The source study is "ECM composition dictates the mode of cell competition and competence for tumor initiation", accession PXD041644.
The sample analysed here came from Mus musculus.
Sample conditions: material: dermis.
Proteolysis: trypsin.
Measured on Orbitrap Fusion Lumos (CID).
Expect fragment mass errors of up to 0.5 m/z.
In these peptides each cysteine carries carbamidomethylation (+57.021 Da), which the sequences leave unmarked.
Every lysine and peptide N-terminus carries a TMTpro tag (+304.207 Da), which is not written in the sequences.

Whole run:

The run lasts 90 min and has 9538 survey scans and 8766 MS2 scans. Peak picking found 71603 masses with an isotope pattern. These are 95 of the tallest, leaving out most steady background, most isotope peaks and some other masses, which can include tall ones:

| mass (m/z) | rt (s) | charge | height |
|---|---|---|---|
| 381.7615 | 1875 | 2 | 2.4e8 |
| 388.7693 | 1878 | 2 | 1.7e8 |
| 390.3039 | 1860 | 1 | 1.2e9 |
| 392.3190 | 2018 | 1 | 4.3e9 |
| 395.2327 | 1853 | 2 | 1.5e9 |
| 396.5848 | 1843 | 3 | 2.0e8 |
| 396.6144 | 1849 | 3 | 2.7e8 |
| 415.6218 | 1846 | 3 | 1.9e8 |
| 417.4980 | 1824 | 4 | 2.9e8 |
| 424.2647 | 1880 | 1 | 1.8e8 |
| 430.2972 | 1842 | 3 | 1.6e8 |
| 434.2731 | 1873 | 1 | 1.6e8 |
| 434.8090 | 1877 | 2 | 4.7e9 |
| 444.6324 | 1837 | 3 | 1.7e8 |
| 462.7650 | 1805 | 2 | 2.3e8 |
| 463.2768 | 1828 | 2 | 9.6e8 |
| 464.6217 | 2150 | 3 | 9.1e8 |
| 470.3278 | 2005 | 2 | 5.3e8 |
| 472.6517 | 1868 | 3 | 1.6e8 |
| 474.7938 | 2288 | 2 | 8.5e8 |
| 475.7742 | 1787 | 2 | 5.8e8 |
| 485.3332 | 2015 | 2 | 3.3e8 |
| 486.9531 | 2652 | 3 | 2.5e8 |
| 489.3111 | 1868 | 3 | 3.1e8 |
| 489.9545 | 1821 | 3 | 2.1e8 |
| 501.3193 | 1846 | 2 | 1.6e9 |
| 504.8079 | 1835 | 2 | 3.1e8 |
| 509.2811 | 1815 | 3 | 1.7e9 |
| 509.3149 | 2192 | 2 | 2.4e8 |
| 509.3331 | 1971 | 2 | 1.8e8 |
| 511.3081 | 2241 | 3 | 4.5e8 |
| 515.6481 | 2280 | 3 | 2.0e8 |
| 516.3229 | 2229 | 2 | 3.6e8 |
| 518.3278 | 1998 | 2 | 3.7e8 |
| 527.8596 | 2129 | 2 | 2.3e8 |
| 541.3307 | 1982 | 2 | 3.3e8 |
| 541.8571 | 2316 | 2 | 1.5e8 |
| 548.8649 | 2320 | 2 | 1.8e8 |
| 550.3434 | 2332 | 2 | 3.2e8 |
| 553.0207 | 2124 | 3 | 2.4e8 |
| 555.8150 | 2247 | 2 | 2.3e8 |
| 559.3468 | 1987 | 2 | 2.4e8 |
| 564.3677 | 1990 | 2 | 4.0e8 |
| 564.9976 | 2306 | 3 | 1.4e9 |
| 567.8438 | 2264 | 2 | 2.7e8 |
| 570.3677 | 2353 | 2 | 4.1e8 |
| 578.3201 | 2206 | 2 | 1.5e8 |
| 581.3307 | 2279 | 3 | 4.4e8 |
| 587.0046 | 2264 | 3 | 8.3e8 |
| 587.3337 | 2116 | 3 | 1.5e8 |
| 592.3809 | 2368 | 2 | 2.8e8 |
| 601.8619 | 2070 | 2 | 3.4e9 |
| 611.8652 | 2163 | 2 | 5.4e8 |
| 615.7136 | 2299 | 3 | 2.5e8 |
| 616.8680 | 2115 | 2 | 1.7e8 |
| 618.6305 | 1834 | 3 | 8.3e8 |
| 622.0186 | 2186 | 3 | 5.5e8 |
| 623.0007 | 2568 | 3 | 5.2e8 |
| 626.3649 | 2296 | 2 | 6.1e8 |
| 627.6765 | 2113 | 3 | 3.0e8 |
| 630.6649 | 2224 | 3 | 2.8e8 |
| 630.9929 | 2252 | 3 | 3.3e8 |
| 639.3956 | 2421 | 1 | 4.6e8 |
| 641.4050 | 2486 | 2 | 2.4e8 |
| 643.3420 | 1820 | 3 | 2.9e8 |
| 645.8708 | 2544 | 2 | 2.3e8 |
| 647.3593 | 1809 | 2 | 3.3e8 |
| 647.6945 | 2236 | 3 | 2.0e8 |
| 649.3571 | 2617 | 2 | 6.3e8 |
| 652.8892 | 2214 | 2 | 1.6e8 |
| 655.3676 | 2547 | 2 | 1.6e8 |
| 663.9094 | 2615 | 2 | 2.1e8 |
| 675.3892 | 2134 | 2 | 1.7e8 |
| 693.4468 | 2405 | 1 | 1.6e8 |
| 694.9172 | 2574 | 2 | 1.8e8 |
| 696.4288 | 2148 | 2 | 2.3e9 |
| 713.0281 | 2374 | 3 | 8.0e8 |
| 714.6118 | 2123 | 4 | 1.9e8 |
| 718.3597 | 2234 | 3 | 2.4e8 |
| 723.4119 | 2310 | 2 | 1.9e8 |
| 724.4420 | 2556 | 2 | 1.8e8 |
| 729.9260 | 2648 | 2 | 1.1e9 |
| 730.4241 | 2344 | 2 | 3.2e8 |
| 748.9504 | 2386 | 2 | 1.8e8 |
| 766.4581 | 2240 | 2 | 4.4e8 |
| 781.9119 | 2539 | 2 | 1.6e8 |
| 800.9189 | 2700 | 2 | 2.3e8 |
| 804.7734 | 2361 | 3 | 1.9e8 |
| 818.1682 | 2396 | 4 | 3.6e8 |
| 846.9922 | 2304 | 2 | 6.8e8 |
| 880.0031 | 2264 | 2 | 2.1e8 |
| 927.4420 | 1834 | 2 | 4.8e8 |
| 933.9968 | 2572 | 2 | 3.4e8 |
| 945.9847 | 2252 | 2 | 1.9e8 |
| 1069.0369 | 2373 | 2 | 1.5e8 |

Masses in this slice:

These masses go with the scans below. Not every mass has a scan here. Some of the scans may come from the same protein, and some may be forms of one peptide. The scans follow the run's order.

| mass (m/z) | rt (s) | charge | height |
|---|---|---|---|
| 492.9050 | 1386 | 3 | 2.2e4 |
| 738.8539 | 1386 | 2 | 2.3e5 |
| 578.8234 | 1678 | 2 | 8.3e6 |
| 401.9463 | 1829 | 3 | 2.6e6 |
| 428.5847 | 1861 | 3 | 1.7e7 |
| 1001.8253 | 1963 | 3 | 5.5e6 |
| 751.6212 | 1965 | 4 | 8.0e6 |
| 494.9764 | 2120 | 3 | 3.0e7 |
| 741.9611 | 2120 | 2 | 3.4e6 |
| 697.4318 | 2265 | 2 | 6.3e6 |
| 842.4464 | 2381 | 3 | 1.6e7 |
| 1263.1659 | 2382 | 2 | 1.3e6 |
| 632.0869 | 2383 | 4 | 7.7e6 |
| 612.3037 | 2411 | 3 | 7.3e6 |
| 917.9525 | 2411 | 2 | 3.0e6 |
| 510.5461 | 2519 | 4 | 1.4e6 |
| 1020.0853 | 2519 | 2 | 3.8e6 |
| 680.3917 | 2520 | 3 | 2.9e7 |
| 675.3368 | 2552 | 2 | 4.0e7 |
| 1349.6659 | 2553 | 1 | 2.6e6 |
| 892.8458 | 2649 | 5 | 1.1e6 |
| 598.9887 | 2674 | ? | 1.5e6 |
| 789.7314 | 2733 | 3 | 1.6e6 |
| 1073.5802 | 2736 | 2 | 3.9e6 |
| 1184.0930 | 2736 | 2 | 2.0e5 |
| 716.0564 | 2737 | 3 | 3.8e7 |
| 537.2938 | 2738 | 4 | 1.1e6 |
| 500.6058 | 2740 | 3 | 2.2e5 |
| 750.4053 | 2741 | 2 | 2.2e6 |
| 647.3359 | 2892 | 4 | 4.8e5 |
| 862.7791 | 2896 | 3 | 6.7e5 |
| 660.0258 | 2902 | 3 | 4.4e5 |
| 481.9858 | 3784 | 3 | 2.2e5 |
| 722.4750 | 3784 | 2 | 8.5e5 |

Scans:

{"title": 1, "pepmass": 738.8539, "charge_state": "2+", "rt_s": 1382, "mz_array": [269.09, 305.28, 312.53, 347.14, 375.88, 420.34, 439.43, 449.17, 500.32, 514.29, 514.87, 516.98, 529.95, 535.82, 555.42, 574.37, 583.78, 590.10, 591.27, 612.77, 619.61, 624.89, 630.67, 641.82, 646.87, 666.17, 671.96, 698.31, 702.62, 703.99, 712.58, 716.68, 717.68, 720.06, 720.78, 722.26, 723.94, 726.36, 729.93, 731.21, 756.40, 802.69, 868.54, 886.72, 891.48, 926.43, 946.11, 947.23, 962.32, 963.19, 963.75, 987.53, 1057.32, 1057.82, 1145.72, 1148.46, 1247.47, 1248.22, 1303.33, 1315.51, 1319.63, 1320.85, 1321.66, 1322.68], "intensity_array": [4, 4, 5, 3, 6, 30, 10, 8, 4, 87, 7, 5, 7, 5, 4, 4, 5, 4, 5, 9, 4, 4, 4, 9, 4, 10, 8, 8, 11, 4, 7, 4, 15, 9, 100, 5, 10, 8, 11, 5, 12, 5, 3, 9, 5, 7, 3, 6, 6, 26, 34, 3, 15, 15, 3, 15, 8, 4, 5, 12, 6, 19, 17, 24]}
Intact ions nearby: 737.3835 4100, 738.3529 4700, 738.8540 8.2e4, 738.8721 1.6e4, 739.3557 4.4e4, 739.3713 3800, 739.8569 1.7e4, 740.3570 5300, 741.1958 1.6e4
Candidate: DGNP(+15.99)GSDGQPGR (strong)
Protein: Collagen alpha-1(III) chain (Col3a1, P08121)
Peaks accounted for:
420.34 → b1
439.43 → y4-H2O
449.17 → a2
514.29 → y5
574.37 → b3-NH3
591.27 → b3
698.31 → y7-H2O
729.93 → p-H2O++
756.40 → y8-NH3
868.54 → y9-H2O
886.72 → y9
963.75 → b7
1057.32 → y11
1148.46 → b9

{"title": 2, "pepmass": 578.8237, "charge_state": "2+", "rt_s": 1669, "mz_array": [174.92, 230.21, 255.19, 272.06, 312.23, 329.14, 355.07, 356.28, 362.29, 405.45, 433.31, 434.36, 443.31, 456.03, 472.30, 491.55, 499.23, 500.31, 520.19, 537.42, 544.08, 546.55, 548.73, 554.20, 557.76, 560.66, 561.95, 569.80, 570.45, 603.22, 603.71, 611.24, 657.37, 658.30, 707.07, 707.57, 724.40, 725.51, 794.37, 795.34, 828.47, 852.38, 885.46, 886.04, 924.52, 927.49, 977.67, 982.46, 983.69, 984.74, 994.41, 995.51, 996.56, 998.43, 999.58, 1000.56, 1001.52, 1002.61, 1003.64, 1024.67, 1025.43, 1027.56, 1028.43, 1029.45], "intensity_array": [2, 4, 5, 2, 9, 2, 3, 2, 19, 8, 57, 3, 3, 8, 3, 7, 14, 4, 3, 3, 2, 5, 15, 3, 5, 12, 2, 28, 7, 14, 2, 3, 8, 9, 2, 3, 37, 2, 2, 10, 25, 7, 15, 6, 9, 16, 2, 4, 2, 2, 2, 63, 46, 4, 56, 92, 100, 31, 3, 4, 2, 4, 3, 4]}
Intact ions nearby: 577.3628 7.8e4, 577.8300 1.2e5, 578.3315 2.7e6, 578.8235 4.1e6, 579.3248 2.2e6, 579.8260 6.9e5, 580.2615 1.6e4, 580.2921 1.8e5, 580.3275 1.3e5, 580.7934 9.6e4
Candidate: GAP(+15.99)GPQGPR (strong)
Protein: Collagen alpha-1(III) chain (Col3a1, P08121)
Peaks accounted for:
255.19 → y2-NH3
272.06 → y2
312.23 → y3-NH3
329.14 → y3
362.29 → b1
433.31 → b2
434.36 → b2 iso1
569.80 → p-H2O++
603.22 → b4
611.24 → y6
724.40 → y7
725.51 → y7 iso1
795.34 → y8
828.47 → b6
885.46 → b7
982.46 → b8

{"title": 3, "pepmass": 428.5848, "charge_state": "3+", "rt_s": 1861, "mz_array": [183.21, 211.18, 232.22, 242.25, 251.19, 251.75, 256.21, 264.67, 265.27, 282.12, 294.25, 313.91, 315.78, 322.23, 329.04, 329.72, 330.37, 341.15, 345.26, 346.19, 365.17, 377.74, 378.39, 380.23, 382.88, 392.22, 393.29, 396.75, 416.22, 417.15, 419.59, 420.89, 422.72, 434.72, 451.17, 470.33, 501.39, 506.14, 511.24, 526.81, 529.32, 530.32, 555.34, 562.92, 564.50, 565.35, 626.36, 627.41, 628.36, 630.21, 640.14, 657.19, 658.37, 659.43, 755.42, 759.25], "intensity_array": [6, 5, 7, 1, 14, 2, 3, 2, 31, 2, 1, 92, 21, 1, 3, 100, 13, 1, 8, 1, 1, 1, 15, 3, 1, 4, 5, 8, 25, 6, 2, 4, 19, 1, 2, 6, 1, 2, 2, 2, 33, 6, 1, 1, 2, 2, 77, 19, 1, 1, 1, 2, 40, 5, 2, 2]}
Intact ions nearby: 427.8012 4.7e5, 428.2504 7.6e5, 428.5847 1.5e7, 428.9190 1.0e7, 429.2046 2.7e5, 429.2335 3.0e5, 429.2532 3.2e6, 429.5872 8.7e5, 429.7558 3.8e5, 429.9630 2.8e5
Candidate: SHEPLALGR (very strong)
Protein: Basement membrane-specific heparan sulfate proteoglycan core protein (Hspg2, Q05793)
Peaks accounted for:
232.22 → y2
265.27 → y5++ or b2++
313.91 → y6++
329.72 → b3++
345.26 → y3
378.39 → y7++ or b4++
392.22 → b1
416.22 → y4
417.15 → y4 iso1
422.72 → p-H2O+++
470.33 → b6++
529.32 → y5 or b2
626.36 → y6
627.41 → y6 iso1
658.37 → b3
659.43 → b3 iso1

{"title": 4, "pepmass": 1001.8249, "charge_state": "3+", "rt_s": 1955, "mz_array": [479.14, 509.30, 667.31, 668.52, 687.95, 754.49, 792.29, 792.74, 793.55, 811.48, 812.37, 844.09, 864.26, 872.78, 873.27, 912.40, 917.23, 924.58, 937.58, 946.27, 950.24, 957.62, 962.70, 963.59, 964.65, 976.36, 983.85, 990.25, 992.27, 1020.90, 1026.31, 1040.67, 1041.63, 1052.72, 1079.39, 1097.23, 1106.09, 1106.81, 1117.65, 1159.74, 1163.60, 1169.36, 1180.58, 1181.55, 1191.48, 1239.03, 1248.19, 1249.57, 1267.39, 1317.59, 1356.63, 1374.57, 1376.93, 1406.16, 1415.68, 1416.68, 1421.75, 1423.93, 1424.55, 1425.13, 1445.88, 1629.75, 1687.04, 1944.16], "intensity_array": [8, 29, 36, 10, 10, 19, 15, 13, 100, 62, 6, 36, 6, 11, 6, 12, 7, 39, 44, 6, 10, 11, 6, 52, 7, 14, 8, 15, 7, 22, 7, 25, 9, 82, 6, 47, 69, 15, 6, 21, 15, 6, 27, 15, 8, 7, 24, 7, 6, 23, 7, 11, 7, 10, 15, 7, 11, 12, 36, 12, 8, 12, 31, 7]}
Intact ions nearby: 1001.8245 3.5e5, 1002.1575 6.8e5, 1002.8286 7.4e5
Candidate: GFP(+15.99)GNP(+15.99)GPP(+15.99)GSP(+15.99)GAAGHQGAIGSP(+15.99)GPAGPR (weak); else GFP(+15.99)GNP(+15.99)GP(+15.99)PGSP(+15.99)GAAGHQGAIGSP(+15.99)GPAGPR (very weak)
These differ only in where the modification sits.
Protein: Collagen alpha-1(III) chain (Col3a1, P08121), if the peptide is right
Peaks accounted for (first sequence):
509.30 → b2
667.31 → y7
687.95 → y15++
754.49 → y8
793.55 → b5
811.48 → y9
812.37 → y9 iso1
844.09 → y19++ or b16++
912.40 → b17++
924.58 → y10
963.59 → b7
964.65 → b7 iso1
976.36 → b18++
1020.90 → y23++
1040.67 → b20++ or y24-H2O++
1052.72 → y12
1097.23 → b21++
1106.09 → y25++
1169.36 → b23++
1180.58 → y13
1181.55 → y13 iso1
1191.48 → y27++
1248.19 → y28++
1317.59 → b11 or y14
1356.63 → y15-H2O
1374.57 → y15
1406.16 → b29-H2O++
1445.88 → y16
1629.75 → b15
1687.04 → y19 or b16
1944.16 → y22

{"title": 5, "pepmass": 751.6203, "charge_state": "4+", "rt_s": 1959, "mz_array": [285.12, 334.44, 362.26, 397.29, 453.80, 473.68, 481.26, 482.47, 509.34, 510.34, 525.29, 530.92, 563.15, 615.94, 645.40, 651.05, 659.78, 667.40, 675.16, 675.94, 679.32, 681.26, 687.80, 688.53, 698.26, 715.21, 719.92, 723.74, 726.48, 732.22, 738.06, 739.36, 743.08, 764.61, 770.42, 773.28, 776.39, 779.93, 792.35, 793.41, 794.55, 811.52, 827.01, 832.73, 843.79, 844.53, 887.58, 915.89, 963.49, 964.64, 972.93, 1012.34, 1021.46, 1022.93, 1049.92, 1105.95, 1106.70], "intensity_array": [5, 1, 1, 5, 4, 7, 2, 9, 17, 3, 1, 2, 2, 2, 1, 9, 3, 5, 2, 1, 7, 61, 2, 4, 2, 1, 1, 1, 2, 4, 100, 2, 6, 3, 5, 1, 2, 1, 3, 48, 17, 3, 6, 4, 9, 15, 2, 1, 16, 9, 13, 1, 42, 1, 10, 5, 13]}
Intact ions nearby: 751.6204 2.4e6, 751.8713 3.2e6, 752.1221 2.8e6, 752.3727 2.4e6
Candidate: GFP(+15.99)GNP(+15.99)GPP(+15.99)GSP(+15.99)GAAGHQGAIGSP(+15.99)GPAGPR (weak)
Protein: Collagen alpha-1(III) chain (Col3a1, P08121), if the peptide is right
Peaks accounted for:
509.34 → b2
510.34 → b2 iso1
667.40 → y7
681.26 → y23+++
738.06 → y25+++
793.41 → b5
794.55 → b5 iso1
811.52 → y9
843.79 → y19++ or b16++
963.49 → b7
964.64 → b7 iso1
972.93 → y22++
1021.46 → y23++
1049.92 → y24++
1105.95 → y25++

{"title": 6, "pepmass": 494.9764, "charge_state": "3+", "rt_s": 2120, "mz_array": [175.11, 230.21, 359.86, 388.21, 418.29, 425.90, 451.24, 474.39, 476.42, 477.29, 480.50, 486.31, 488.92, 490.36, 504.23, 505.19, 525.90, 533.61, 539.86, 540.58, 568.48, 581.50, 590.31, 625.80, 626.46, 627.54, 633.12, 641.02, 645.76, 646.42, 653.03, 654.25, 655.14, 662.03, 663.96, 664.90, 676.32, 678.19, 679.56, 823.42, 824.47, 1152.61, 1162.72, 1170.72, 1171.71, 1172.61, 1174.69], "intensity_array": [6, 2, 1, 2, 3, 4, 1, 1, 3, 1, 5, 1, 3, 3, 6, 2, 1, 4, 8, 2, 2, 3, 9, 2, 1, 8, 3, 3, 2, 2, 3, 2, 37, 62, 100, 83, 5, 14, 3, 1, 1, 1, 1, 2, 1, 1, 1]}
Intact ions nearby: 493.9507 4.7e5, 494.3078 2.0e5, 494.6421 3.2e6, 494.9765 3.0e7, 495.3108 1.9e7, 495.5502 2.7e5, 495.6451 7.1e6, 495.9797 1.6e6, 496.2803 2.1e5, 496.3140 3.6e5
Candidate: IKEVTER (very strong)
Protein: Myosin-2 (Myh2, G3UW82) (or a close relative)
Peaks accounted for:
175.11 → y1
418.29 → b1
425.90 → b2++
490.36 → b3++
504.23 → y4
505.19 → y4 iso1
533.61 → y6++
539.86 → b4++
581.50 → b5-H2O++
590.31 → b5++
633.12 → y5
655.14 → b6++

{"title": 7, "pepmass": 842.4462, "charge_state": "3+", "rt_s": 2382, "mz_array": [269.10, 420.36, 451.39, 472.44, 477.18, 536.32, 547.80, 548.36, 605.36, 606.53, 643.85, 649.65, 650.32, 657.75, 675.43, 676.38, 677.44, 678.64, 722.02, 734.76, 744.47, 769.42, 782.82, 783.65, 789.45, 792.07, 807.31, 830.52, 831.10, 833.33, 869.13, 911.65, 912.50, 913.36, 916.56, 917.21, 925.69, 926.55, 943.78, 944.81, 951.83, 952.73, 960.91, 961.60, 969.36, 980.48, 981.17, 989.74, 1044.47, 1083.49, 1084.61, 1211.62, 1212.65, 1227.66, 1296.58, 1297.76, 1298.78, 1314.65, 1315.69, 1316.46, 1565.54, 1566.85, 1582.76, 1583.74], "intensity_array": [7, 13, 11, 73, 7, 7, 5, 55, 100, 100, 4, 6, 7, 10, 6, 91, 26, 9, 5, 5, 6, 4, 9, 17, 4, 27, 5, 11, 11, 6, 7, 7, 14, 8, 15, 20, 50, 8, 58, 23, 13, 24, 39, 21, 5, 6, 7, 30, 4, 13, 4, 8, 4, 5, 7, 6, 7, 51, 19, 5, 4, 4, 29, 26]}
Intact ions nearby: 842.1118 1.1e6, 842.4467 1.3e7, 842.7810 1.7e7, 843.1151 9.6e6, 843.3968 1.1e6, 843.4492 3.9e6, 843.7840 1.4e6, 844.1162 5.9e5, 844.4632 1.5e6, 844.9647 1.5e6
Candidate: DGPP(+15.99)GPAGNSGSPGNPGIAGPK (moderate)
Protein: Collagen alpha-1(III) chain (Col3a1, P08121), if the peptide is right
Peaks accounted for:
420.36 → b1
451.39 → y1
472.44 → y7++
477.18 → b2
548.36 → y2
605.36 → y3
657.75 → b12++
676.38 → y4
677.44 → y4 iso1
722.02 → y13++
744.47 → b5
782.82 → b15-H2O++
789.45 → y5
792.07 → b15++
807.31 → y15++
869.13 → b17++
912.50 → b7
913.36 → b7 iso1
916.56 → b18-H2O++
925.69 → b18++
943.78 → y7
944.81 → y7 iso1
960.91 → b19++
980.48 → b20-H2O++
989.74 → b20++
1083.49 → b9
1084.61 → b9 iso1
1211.62 → y10
1212.65 → y10 iso1
1227.66 → b11
1296.58 → b12-H2O
1297.76 → b12-H2O iso1
1298.78 → y11
1314.65 → b12
1315.69 → b12 iso1
1582.76 → b15
1583.74 → b15 iso1

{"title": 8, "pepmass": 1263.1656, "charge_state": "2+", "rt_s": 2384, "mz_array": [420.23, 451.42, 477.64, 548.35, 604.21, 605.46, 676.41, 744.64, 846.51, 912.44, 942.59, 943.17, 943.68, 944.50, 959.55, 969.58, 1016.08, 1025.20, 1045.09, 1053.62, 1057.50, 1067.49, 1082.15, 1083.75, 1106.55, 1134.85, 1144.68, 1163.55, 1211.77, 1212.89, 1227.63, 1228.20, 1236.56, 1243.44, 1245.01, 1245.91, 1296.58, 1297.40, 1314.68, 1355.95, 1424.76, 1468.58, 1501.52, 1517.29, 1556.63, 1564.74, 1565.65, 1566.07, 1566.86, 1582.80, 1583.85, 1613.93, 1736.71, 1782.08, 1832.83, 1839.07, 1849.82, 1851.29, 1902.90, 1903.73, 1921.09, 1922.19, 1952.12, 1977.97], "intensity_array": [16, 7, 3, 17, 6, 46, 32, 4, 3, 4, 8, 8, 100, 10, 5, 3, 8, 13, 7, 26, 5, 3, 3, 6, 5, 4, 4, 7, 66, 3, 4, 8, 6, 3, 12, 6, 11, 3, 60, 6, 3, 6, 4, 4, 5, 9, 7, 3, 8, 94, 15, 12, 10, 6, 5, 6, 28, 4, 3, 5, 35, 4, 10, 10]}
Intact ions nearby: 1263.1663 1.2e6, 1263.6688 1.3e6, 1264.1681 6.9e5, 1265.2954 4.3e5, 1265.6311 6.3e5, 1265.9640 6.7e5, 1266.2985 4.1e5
Candidate: DGPP(+15.99)GPAGNSGSPGNPGIAGPK (strong)
Protein: Collagen alpha-1(III) chain (Col3a1, P08121)
Peaks accounted for:
420.23 → b1
451.42 → y1
548.35 → y2
605.46 → y3
676.41 → y4
744.64 → b5
846.51 → y6
912.44 → b7
943.68 → y7
944.50 → y7 iso1
969.58 → b8
1016.08 → y20-H2O++
1025.20 → y20++
1053.62 → y21++
1057.50 → y8
1083.75 → b9
1211.77 → y10
1212.89 → y10 iso1
1227.63 → b11
1296.58 → b12-H2O
1297.40 → b12-H2O iso1
1314.68 → b12
1355.95 → y12
1424.76 → y13-H2O
1468.58 → b14
1564.74 → b15-H2O
1582.80 → b15
1583.85 → b15 iso1
1613.93 → y15
1736.71 → b17
1782.08 → y17
1832.83 → b18-NH3
1839.07 → y18
1849.82 → b18
1902.90 → b19-H2O
1921.09 → b19
1922.19 → b19 iso1
1952.12 → y19
1977.97 → b20

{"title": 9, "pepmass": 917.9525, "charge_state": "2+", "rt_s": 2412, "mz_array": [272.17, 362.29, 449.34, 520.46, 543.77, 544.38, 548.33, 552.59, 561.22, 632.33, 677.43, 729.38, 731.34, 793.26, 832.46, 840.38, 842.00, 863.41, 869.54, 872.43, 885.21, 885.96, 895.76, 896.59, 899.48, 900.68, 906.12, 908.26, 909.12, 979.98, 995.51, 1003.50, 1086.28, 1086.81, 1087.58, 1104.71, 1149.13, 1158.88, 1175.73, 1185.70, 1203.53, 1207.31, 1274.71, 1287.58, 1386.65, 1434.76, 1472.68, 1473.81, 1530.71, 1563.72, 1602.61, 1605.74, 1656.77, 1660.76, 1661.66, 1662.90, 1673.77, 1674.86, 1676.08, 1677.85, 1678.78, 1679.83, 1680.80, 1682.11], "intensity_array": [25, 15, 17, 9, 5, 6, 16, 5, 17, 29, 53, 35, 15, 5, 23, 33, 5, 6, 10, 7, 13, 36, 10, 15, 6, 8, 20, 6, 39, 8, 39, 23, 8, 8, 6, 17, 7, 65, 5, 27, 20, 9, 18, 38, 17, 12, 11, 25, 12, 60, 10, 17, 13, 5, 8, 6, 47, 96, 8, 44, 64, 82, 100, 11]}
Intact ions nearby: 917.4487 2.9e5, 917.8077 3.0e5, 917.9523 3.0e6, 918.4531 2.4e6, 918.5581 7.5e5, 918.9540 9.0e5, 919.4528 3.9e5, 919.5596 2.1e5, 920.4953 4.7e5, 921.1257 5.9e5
Candidate: GSVEYYTVACEPR (very strong)
Protein: Ear6 protein (Ear6, Q923L7)
Peaks accounted for:
272.17 → y2
362.29 → b1
449.34 → b2
520.46 → a3
544.38 → y4-NH3
548.33 → b3
561.22 → y4
632.33 → y5
677.43 → b4
731.34 → y6
832.46 → y7
840.38 → b5
909.12 → p-H2O++
995.51 → y8
1003.50 → b6
1104.71 → b7
1175.73 → a8
1185.70 → b8-H2O
1203.53 → b8
1274.71 → b9
1287.58 → y10
1386.65 → y11
1434.76 → b10
1473.81 → y12
1563.72 → b11
1660.76 → b12

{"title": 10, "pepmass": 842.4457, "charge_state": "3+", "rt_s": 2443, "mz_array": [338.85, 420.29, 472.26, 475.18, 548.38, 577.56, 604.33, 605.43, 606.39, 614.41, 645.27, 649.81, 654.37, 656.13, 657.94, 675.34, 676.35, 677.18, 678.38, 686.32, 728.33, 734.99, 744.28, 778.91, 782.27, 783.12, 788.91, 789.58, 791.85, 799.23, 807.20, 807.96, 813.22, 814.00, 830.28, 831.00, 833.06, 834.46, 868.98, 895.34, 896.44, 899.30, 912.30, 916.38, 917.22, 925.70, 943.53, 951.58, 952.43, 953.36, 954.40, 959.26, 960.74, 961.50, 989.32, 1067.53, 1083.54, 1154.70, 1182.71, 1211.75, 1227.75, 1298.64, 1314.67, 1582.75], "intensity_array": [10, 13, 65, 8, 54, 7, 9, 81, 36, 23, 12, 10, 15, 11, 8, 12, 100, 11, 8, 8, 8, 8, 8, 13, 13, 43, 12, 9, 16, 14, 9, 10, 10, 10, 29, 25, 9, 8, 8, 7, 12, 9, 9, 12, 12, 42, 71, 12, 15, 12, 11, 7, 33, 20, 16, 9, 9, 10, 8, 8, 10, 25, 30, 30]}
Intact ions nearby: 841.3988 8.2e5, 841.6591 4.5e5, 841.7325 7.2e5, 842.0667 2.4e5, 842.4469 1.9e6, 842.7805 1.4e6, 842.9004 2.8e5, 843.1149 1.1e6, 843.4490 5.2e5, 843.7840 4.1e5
The same neutral mass as scan 8, at another charge. A modification may sit on another residue here, which would move the fragments between the two sites. Recurring here: that scan's b1, b15, y2, y3, y4 and y7.
Candidate: DGPPGPAGNSGSP(+15.99)GNPGIAGPK (weak); else DGPP(+15.99)GPAGNSGSPGNPGIAGPK (very weak)
These differ only in where the modification sits.
Protein: Collagen alpha-1(III) chain (Col3a1, P08121), if the peptide is right
Peaks accounted for (first sequence):
338.85 → y4++
420.29 → b1
472.26 → y7++
548.38 → y2
605.43 → y3
614.41 → y10++
649.81 → b12++
657.94 → y11++
676.35 → y4
677.18 → y4 iso1
686.32 → y12++
728.33 → b5
734.99 → b14++
783.12 → b15-H2O++
789.58 → y5
791.85 → b15++
868.98 → b17++
896.44 → b7
899.30 → y17++
925.70 → b18++
943.53 → y7
960.74 → b19++
1067.53 → b9
1154.70 → b10
1211.75 → b11
1227.75 → y10
1298.64 → b12
1314.67 → y11
1582.75 → b15

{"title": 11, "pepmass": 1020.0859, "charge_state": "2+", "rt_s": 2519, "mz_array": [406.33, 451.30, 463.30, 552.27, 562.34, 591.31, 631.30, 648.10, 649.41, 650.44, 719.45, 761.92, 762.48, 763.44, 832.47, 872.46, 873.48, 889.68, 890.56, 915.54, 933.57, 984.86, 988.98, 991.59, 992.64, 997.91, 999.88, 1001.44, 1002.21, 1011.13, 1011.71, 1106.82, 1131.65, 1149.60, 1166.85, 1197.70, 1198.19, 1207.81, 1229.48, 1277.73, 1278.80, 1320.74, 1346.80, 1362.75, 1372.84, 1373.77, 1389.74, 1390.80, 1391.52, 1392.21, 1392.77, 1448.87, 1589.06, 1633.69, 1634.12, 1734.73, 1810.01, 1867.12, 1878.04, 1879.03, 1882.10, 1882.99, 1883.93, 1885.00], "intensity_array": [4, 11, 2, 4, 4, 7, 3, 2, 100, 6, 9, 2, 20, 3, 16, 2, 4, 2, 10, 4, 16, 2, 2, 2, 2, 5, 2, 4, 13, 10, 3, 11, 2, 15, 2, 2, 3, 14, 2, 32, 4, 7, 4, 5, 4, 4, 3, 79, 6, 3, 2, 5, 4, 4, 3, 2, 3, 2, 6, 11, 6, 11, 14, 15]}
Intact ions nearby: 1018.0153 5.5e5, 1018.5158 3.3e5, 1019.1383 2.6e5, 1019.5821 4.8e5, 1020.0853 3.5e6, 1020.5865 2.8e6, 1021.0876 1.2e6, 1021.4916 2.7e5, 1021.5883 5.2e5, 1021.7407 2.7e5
Candidate: TGQQLTSEQLPTK (very strong)
Protein: ABI family member 3 binding protein (Abi3bp, A0A338P6S8)
Peaks accounted for:
406.33 → b1
451.30 → y1
463.30 → b2
552.27 → y2
591.31 → b3
649.41 → y3
650.44 → y3 iso1
719.45 → b4
762.48 → y4
763.44 → y4 iso1
832.47 → b5
872.46 → y5-H2O
873.48 → y5-NH3
890.56 → y5
915.54 → b6-H2O
933.57 → b6
1011.13 → p-H2O++
1106.82 → y7
1131.65 → b8-H2O
1149.60 → b8
1207.81 → y8
1277.73 → b9
1278.80 → b9 iso1
1320.74 → y9
1362.75 → a10
1372.84 → b10-H2O
1390.80 → b10
1448.87 → y10

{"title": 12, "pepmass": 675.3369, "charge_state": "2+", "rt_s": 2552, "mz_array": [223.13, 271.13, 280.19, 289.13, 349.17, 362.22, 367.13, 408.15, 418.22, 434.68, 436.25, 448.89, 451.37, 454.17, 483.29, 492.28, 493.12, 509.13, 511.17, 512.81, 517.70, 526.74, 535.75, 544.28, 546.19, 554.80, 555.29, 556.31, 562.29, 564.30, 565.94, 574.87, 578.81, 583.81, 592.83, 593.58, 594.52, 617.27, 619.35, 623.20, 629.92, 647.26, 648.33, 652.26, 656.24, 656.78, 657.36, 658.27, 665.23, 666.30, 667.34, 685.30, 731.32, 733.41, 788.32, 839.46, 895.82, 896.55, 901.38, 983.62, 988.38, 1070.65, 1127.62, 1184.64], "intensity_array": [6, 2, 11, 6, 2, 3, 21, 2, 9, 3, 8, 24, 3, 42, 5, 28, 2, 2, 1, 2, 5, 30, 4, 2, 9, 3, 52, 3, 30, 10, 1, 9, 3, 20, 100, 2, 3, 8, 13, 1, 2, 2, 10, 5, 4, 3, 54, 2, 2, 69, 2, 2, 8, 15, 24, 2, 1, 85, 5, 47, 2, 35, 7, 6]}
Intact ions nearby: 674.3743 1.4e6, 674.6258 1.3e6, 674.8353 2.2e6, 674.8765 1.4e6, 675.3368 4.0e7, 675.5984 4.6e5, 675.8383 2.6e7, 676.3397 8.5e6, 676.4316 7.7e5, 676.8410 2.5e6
Candidate: GSLGGGYSSGGF (very strong)
Protein: Keratin, type I cytoskeletal 10 (Krt10, P02535) (or a close relative)
Peaks accounted for:
223.13 → y2
280.19 → y3
362.22 → b1
367.13 → y4
436.25 → y5-H2O
454.17 → y5
562.29 → b3
617.27 → y6
619.35 → b4
648.33 → a5
656.24 → y7-H2O
666.30 → p-H2O++
731.32 → y8
733.41 → b6
788.32 → y9
896.55 → b7
901.38 → y10
983.62 → b8
1070.65 → b9
1127.62 → b10
1184.64 → b11

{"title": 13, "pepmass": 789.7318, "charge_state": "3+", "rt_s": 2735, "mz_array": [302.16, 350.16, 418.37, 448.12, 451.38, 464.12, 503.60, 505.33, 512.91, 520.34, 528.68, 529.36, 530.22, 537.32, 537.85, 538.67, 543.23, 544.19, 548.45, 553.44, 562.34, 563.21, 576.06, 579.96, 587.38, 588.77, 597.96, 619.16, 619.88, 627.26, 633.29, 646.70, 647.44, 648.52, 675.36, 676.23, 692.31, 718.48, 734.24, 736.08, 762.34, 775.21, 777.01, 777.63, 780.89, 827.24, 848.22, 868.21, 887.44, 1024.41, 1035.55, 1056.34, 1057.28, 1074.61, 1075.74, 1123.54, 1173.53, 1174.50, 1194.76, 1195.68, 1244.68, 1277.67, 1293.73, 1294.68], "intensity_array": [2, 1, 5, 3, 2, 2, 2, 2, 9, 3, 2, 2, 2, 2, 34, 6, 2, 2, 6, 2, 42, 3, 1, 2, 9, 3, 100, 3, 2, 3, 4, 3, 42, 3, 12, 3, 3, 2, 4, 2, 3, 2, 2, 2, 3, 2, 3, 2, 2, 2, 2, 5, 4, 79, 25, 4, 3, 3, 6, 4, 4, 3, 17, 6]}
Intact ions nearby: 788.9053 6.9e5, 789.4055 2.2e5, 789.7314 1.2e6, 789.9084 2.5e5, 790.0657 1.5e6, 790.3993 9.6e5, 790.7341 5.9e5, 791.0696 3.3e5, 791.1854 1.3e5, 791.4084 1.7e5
Candidate: LSGISM(+15.99)DVAVPENTGQDSAR (very strong)
Protein: Basement membrane-specific heparan sulfate proteoglycan core protein (Hspg2, Q05793)
Peaks accounted for:
418.37 → b1
448.12 → y4
505.33 → b2
512.91 → b7++
537.85 → y10++
562.34 → b3
563.21 → b3 iso1
587.38 → y11++
597.96 → b9++
633.29 → y6
647.44 → b10++
675.36 → b4
676.23 → b4 iso1
734.24 → y7
762.34 → b5
1024.41 → b7
1074.61 → y10
1075.74 → y10 iso1
1123.54 → b8
1173.53 → y11
1194.76 → b9
1195.68 → b9 iso1
1244.68 → y12
1293.73 → b10
1294.68 → b10 iso1

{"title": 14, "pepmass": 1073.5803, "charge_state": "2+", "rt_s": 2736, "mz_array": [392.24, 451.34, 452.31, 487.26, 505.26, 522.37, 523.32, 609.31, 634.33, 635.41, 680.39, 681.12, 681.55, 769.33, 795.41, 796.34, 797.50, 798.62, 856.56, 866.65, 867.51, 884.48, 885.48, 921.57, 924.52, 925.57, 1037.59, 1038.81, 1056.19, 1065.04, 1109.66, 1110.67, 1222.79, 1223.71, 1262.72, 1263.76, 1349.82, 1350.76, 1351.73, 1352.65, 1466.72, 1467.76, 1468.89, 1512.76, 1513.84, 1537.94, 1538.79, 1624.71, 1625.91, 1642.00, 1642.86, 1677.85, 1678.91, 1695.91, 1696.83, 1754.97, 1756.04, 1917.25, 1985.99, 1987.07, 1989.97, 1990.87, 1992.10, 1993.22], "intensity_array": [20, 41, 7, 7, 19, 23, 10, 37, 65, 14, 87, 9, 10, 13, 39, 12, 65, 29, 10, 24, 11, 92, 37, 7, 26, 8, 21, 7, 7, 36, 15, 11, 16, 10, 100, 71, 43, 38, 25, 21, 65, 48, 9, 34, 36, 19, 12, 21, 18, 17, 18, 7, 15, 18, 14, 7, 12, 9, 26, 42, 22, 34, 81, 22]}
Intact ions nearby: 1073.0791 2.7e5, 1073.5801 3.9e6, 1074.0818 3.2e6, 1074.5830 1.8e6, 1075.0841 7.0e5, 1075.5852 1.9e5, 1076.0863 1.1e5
Candidate: SIEYSPQLEDASAK (very strong)
Protein: Basement membrane-specific heparan sulfate proteoglycan core protein (Hspg2, Q05793)
Peaks accounted for:
392.24 → b1
451.34 → y1
452.31 → y1 iso1
487.26 → b2-H2O
505.26 → b2
522.37 → y2
523.32 → y2 iso1
609.31 → y3
634.33 → b3
635.41 → b3 iso1
680.39 → y4
795.41 → y5
796.34 → y5 iso1
797.50 → b4
798.62 → b4 iso1
856.56 → a5
884.48 → b5
885.48 → b5 iso1
924.52 → y6
925.57 → y6 iso1
1037.59 → y7
1065.04 → p-H2O++
1109.66 → b7
1110.67 → b7 iso1
1222.79 → b8
1223.71 → b8 iso1
1262.72 → y9
1263.76 → y9 iso1
1349.82 → y10
1350.76 → y10 iso1
1351.73 → b9
1352.65 → b9 iso1
1466.72 → b10
1467.76 → b10 iso1
1512.76 → y11
1513.84 → y11 iso1
1624.71 → b12
1625.91 → b12 iso1
1642.00 → y12
1642.86 → y12 iso1
1677.85 → b13-H2O
1678.91 → b13-NH3
1695.91 → b13
1696.83 → b13 iso1
1754.97 → y13

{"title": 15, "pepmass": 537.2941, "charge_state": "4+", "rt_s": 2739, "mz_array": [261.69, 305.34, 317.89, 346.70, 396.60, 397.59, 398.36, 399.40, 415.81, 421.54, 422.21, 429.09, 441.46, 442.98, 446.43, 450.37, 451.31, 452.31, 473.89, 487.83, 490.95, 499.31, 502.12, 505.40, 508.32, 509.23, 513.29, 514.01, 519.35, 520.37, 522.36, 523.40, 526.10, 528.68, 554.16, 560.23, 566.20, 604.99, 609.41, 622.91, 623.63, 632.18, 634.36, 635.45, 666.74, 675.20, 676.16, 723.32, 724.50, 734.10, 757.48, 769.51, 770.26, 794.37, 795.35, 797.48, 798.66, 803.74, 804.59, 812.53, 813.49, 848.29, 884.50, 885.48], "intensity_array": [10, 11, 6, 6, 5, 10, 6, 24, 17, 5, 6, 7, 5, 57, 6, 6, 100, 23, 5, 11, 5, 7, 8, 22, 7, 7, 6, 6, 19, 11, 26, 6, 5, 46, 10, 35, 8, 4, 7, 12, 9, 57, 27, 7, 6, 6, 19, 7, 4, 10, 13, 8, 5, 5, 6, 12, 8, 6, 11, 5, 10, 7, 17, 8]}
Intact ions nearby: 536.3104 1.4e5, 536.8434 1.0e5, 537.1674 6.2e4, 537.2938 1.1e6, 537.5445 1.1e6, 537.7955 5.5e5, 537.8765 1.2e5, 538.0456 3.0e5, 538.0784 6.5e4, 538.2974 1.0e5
Same neutral mass as scan 14, at another charge and at about the same time. The peaks in common include scan 14's b2, b3, b4, b5, y1, y2 and y3.
Candidate: SIEYSPQLEDASAK (very strong)
Protein: Basement membrane-specific heparan sulfate proteoglycan core protein (Hspg2, Q05793)
Peaks accounted for:
261.69 → y2++
305.34 → y3++
399.40 → b4++
442.98 → b5++
451.31 → y1
452.31 → y1 iso1
505.40 → b2
519.35 → y7++
522.36 → y2
523.40 → y2 iso1
609.41 → y3
622.91 → y9-H2O++
632.18 → y9++
634.36 → b3
635.45 → b3 iso1
734.10 → b10++
797.48 → b4
798.66 → b4 iso1
884.50 → b5
885.48 → b5 iso1

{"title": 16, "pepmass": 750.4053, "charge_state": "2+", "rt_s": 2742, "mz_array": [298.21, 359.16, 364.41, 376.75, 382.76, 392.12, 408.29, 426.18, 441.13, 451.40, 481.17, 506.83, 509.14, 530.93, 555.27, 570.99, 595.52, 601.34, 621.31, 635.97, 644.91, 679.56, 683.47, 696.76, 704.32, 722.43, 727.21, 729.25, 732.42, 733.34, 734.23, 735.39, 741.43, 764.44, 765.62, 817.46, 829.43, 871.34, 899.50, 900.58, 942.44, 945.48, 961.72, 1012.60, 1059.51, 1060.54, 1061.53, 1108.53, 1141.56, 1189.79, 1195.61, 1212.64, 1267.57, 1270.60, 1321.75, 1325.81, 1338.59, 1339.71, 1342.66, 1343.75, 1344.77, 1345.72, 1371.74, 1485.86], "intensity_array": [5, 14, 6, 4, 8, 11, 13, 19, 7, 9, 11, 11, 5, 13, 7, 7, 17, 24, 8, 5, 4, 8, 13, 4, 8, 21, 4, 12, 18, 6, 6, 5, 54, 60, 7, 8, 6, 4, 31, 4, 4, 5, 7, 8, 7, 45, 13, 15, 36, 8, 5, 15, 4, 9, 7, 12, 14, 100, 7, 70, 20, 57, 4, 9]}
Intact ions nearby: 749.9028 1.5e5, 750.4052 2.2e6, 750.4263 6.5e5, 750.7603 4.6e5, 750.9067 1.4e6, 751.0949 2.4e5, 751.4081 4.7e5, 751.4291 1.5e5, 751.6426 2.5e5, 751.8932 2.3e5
Candidate: SYQSELEALR (very strong)
Protein: Periplakin (Ppl, Q9R269)
Peaks accounted for:
359.16 → y3
364.41 → a1
392.12 → b1
555.27 → b2
601.34 → y5
683.47 → b3
741.43 → p-H2O++
817.46 → y7
871.34 → a5
899.50 → b5
900.58 → b5 iso1
945.48 → y8
1012.60 → b6
1108.53 → y9
1141.56 → b7
1195.61 → b8-NH3
1212.64 → b8
1325.81 → b9

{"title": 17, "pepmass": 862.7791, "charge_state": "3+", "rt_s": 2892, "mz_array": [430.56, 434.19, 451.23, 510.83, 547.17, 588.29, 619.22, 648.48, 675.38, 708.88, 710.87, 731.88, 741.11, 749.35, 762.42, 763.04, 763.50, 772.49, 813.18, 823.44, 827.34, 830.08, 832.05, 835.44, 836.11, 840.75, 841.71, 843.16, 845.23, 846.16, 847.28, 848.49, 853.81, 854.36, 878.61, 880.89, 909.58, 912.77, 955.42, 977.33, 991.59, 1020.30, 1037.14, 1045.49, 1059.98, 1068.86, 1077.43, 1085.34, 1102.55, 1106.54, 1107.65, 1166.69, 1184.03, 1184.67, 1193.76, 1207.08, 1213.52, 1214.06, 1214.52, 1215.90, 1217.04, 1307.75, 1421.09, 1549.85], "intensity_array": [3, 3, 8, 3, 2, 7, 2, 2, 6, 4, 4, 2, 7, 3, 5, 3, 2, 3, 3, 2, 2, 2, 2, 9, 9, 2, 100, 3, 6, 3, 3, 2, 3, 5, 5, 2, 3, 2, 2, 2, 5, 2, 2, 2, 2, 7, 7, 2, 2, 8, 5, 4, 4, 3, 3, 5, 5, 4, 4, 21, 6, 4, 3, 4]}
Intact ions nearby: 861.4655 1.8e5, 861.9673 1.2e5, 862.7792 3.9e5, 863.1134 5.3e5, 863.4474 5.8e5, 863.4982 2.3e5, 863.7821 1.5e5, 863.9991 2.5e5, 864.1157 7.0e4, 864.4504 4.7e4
Candidate: ELTTEIDSNIEQM(+15.99)SSHK (very strong)
Protein: Keratin, type I cytoskeletal 10 (Krt10, P02535) (or a close relative)
Peaks accounted for:
434.19 → b1
451.23 → y1
547.17 → b2
648.48 → b3
675.38 → y3
710.87 → b10++
741.11 → y10++
749.35 → b4
762.42 → y4
878.61 → b5
909.58 → y5
991.59 → b6
1106.54 → b7
1107.65 → b7 iso1
1166.69 → y7
1193.76 → b8
1307.75 → b9
1549.85 → b11

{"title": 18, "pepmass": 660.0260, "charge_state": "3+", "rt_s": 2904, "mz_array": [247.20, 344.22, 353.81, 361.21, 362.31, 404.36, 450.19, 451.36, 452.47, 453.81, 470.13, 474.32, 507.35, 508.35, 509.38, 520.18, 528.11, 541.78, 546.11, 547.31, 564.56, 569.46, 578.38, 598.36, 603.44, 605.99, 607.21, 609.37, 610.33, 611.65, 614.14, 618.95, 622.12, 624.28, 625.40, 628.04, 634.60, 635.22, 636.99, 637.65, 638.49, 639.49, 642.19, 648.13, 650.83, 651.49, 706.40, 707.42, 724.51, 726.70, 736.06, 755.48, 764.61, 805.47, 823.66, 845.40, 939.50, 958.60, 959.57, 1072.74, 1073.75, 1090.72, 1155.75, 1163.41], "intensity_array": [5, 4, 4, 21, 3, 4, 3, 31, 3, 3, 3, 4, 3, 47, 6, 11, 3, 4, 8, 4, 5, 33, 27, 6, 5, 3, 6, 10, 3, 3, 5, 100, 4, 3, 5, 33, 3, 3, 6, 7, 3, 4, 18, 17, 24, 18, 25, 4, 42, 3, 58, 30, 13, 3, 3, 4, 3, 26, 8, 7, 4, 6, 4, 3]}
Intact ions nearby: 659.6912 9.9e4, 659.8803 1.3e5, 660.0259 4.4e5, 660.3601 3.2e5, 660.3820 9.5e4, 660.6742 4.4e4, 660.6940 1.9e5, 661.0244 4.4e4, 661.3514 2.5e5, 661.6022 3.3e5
Candidate: YASALEDTVDTGK (very strong)
Protein: Protein ABHD15 (Abhd15, Q5F2F2)
Peaks accounted for:
451.36 → y1
452.47 → y1 iso1
508.35 → y2
509.38 → y2 iso1
520.18 → y7++
569.46 → b8-H2O++
578.38 → b8++
598.36 → a3
609.37 → y3
610.33 → y3 iso1
618.95 → b9-H2O++
628.04 → b9++
706.40 → y4-H2O
724.51 → y4
736.06 → b11++
755.48 → b12-H2O++
764.61 → b12++
805.47 → y5-H2O
823.66 → y5
939.50 → b6
1155.75 → b8

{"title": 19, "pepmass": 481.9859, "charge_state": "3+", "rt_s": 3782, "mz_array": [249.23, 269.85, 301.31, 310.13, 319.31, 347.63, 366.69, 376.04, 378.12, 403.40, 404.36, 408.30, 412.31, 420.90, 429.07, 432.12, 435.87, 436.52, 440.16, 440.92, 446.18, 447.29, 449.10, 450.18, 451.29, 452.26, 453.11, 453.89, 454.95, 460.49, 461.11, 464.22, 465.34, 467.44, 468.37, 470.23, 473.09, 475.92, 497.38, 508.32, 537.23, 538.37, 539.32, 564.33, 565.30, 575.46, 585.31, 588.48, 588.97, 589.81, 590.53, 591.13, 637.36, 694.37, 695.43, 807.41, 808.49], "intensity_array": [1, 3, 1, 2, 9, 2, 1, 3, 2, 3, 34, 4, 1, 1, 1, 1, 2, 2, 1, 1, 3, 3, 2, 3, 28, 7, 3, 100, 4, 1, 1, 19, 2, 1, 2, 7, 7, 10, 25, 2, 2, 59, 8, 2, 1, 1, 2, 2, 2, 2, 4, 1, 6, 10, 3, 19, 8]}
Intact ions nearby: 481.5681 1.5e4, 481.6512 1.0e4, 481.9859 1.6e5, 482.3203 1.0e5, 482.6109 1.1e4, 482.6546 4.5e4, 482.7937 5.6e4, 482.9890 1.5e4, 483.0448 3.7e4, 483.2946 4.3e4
Candidate: LIYLVSK (strong)
Protein: Igk protein (Igk, Q58EU8)
Peaks accounted for:
319.31 → y3++
404.36 → b4++
451.29 → y1
452.26 → y1 iso1
453.89 → b5++
475.92 → p-H2O+++
497.38 → b6++
538.37 → y2
539.32 → y2 iso1
637.36 → y3
694.37 → b3
695.43 → b3 iso1
807.41 → b4
808.49 → b4 iso1

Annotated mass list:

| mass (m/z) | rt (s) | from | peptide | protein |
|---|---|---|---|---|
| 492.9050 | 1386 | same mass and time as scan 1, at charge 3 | DGNP(+15.99)GSDGQPGR | Col3a1 |
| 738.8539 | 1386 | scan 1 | DGNP(+15.99)GSDGQPGR | Col3a1 |
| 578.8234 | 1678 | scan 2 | GAP(+15.99)GPQGPR | Col3a1 |
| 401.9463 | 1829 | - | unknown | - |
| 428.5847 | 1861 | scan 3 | SHEPLALGR | Hspg2 |
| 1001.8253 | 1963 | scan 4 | GFP(+15.99)GNP(+15.99)GPP(+15.99)GSP(+15.99)GAAGHQGAIGSP(+15.99)GPAGPR (uncertain) | Col3a1, if the peptide is right |
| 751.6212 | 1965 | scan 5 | GFP(+15.99)GNP(+15.99)GPP(+15.99)GSP(+15.99)GAAGHQGAIGSP(+15.99)GPAGPR (uncertain) | Col3a1, if the peptide is right |
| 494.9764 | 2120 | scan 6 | IKEVTER | Myh2 (or a close relative) |
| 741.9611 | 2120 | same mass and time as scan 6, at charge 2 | IKEVTER | Myh2 (or a close relative) |
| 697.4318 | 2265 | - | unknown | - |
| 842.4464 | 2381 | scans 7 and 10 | DGPP(+15.99)GPAGNSGSPGNPGIAGPK (uncertain) | Col3a1, if the peptide is right |
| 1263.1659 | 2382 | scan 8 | DGPP(+15.99)GPAGNSGSPGNPGIAGPK | Col3a1 |
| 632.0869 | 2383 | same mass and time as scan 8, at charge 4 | DGPP(+15.99)GPAGNSGSPGNPGIAGPK | Col3a1 |
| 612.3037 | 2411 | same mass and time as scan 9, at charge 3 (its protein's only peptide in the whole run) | GSVEYYTVACEPR | Ear6 (rests on one peptide) |
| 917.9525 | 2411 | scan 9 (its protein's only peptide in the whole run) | GSVEYYTVACEPR | Ear6 (rests on one peptide) |
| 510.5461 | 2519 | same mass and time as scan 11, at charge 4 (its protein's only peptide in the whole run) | TGQQLTSEQLPTK | Abi3bp (rests on one peptide) |
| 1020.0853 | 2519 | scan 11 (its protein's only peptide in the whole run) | TGQQLTSEQLPTK | Abi3bp (rests on one peptide) |
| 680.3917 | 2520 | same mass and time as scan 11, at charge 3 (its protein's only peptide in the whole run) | TGQQLTSEQLPTK | Abi3bp (rests on one peptide) |
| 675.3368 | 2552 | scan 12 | GSLGGGYSSGGF | Krt10 (or a close relative) |
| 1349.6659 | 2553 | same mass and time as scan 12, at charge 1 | GSLGGGYSSGGF | Krt10 (or a close relative) |
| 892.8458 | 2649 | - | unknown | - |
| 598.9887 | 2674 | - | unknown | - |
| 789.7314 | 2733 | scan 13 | LSGISM(+15.99)DVAVPENTGQDSAR | Hspg2 |
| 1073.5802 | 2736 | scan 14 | SIEYSPQLEDASAK | Hspg2 |
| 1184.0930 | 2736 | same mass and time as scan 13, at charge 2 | LSGISM(+15.99)DVAVPENTGQDSAR | Hspg2 |
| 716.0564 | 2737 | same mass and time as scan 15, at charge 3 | SIEYSPQLEDASAK | Hspg2 |
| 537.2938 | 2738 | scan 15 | SIEYSPQLEDASAK | Hspg2 |
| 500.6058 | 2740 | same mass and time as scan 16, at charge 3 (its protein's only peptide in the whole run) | SYQSELEALR | Ppl (rests on one peptide) |
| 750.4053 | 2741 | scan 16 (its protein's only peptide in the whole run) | SYQSELEALR | Ppl (rests on one peptide) |
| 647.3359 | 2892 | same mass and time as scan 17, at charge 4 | ELTTEIDSNIEQM(+15.99)SSHK | Krt10 (or a close relative) |
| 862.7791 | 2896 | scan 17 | ELTTEIDSNIEQM(+15.99)SSHK | Krt10 (or a close relative) |
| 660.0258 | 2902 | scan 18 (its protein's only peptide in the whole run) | YASALEDTVDTGK | Abhd15 (rests on one peptide) |
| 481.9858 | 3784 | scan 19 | LIYLVSK | Igk |
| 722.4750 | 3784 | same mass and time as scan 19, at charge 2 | LIYLVSK | Igk |

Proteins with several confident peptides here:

- Scans 1, 2 and 8: 3 peptides of Collagen alpha-1(III) chain (Col3a1, P08121). These scans cover residues 901-922, 1012-1023 and 1082-1090 of its 1464 residues. Scans 4, 5, 7 and 10 may belong here too.
- Scans 3, 13, 14 and 15: 3 peptides of Basement membrane-specific heparan sulfate proteoglycan core protein (Hspg2, Q05793). These scans cover residues 93-106, 1102-1121 and 3321-3329 of its 3707 residues.
- Scans 12 and 17: 2 peptides of Keratin, type I cytoskeletal 10 (Krt10, P02535). These scans cover residues 33-44 and 344-360 of its 570 residues.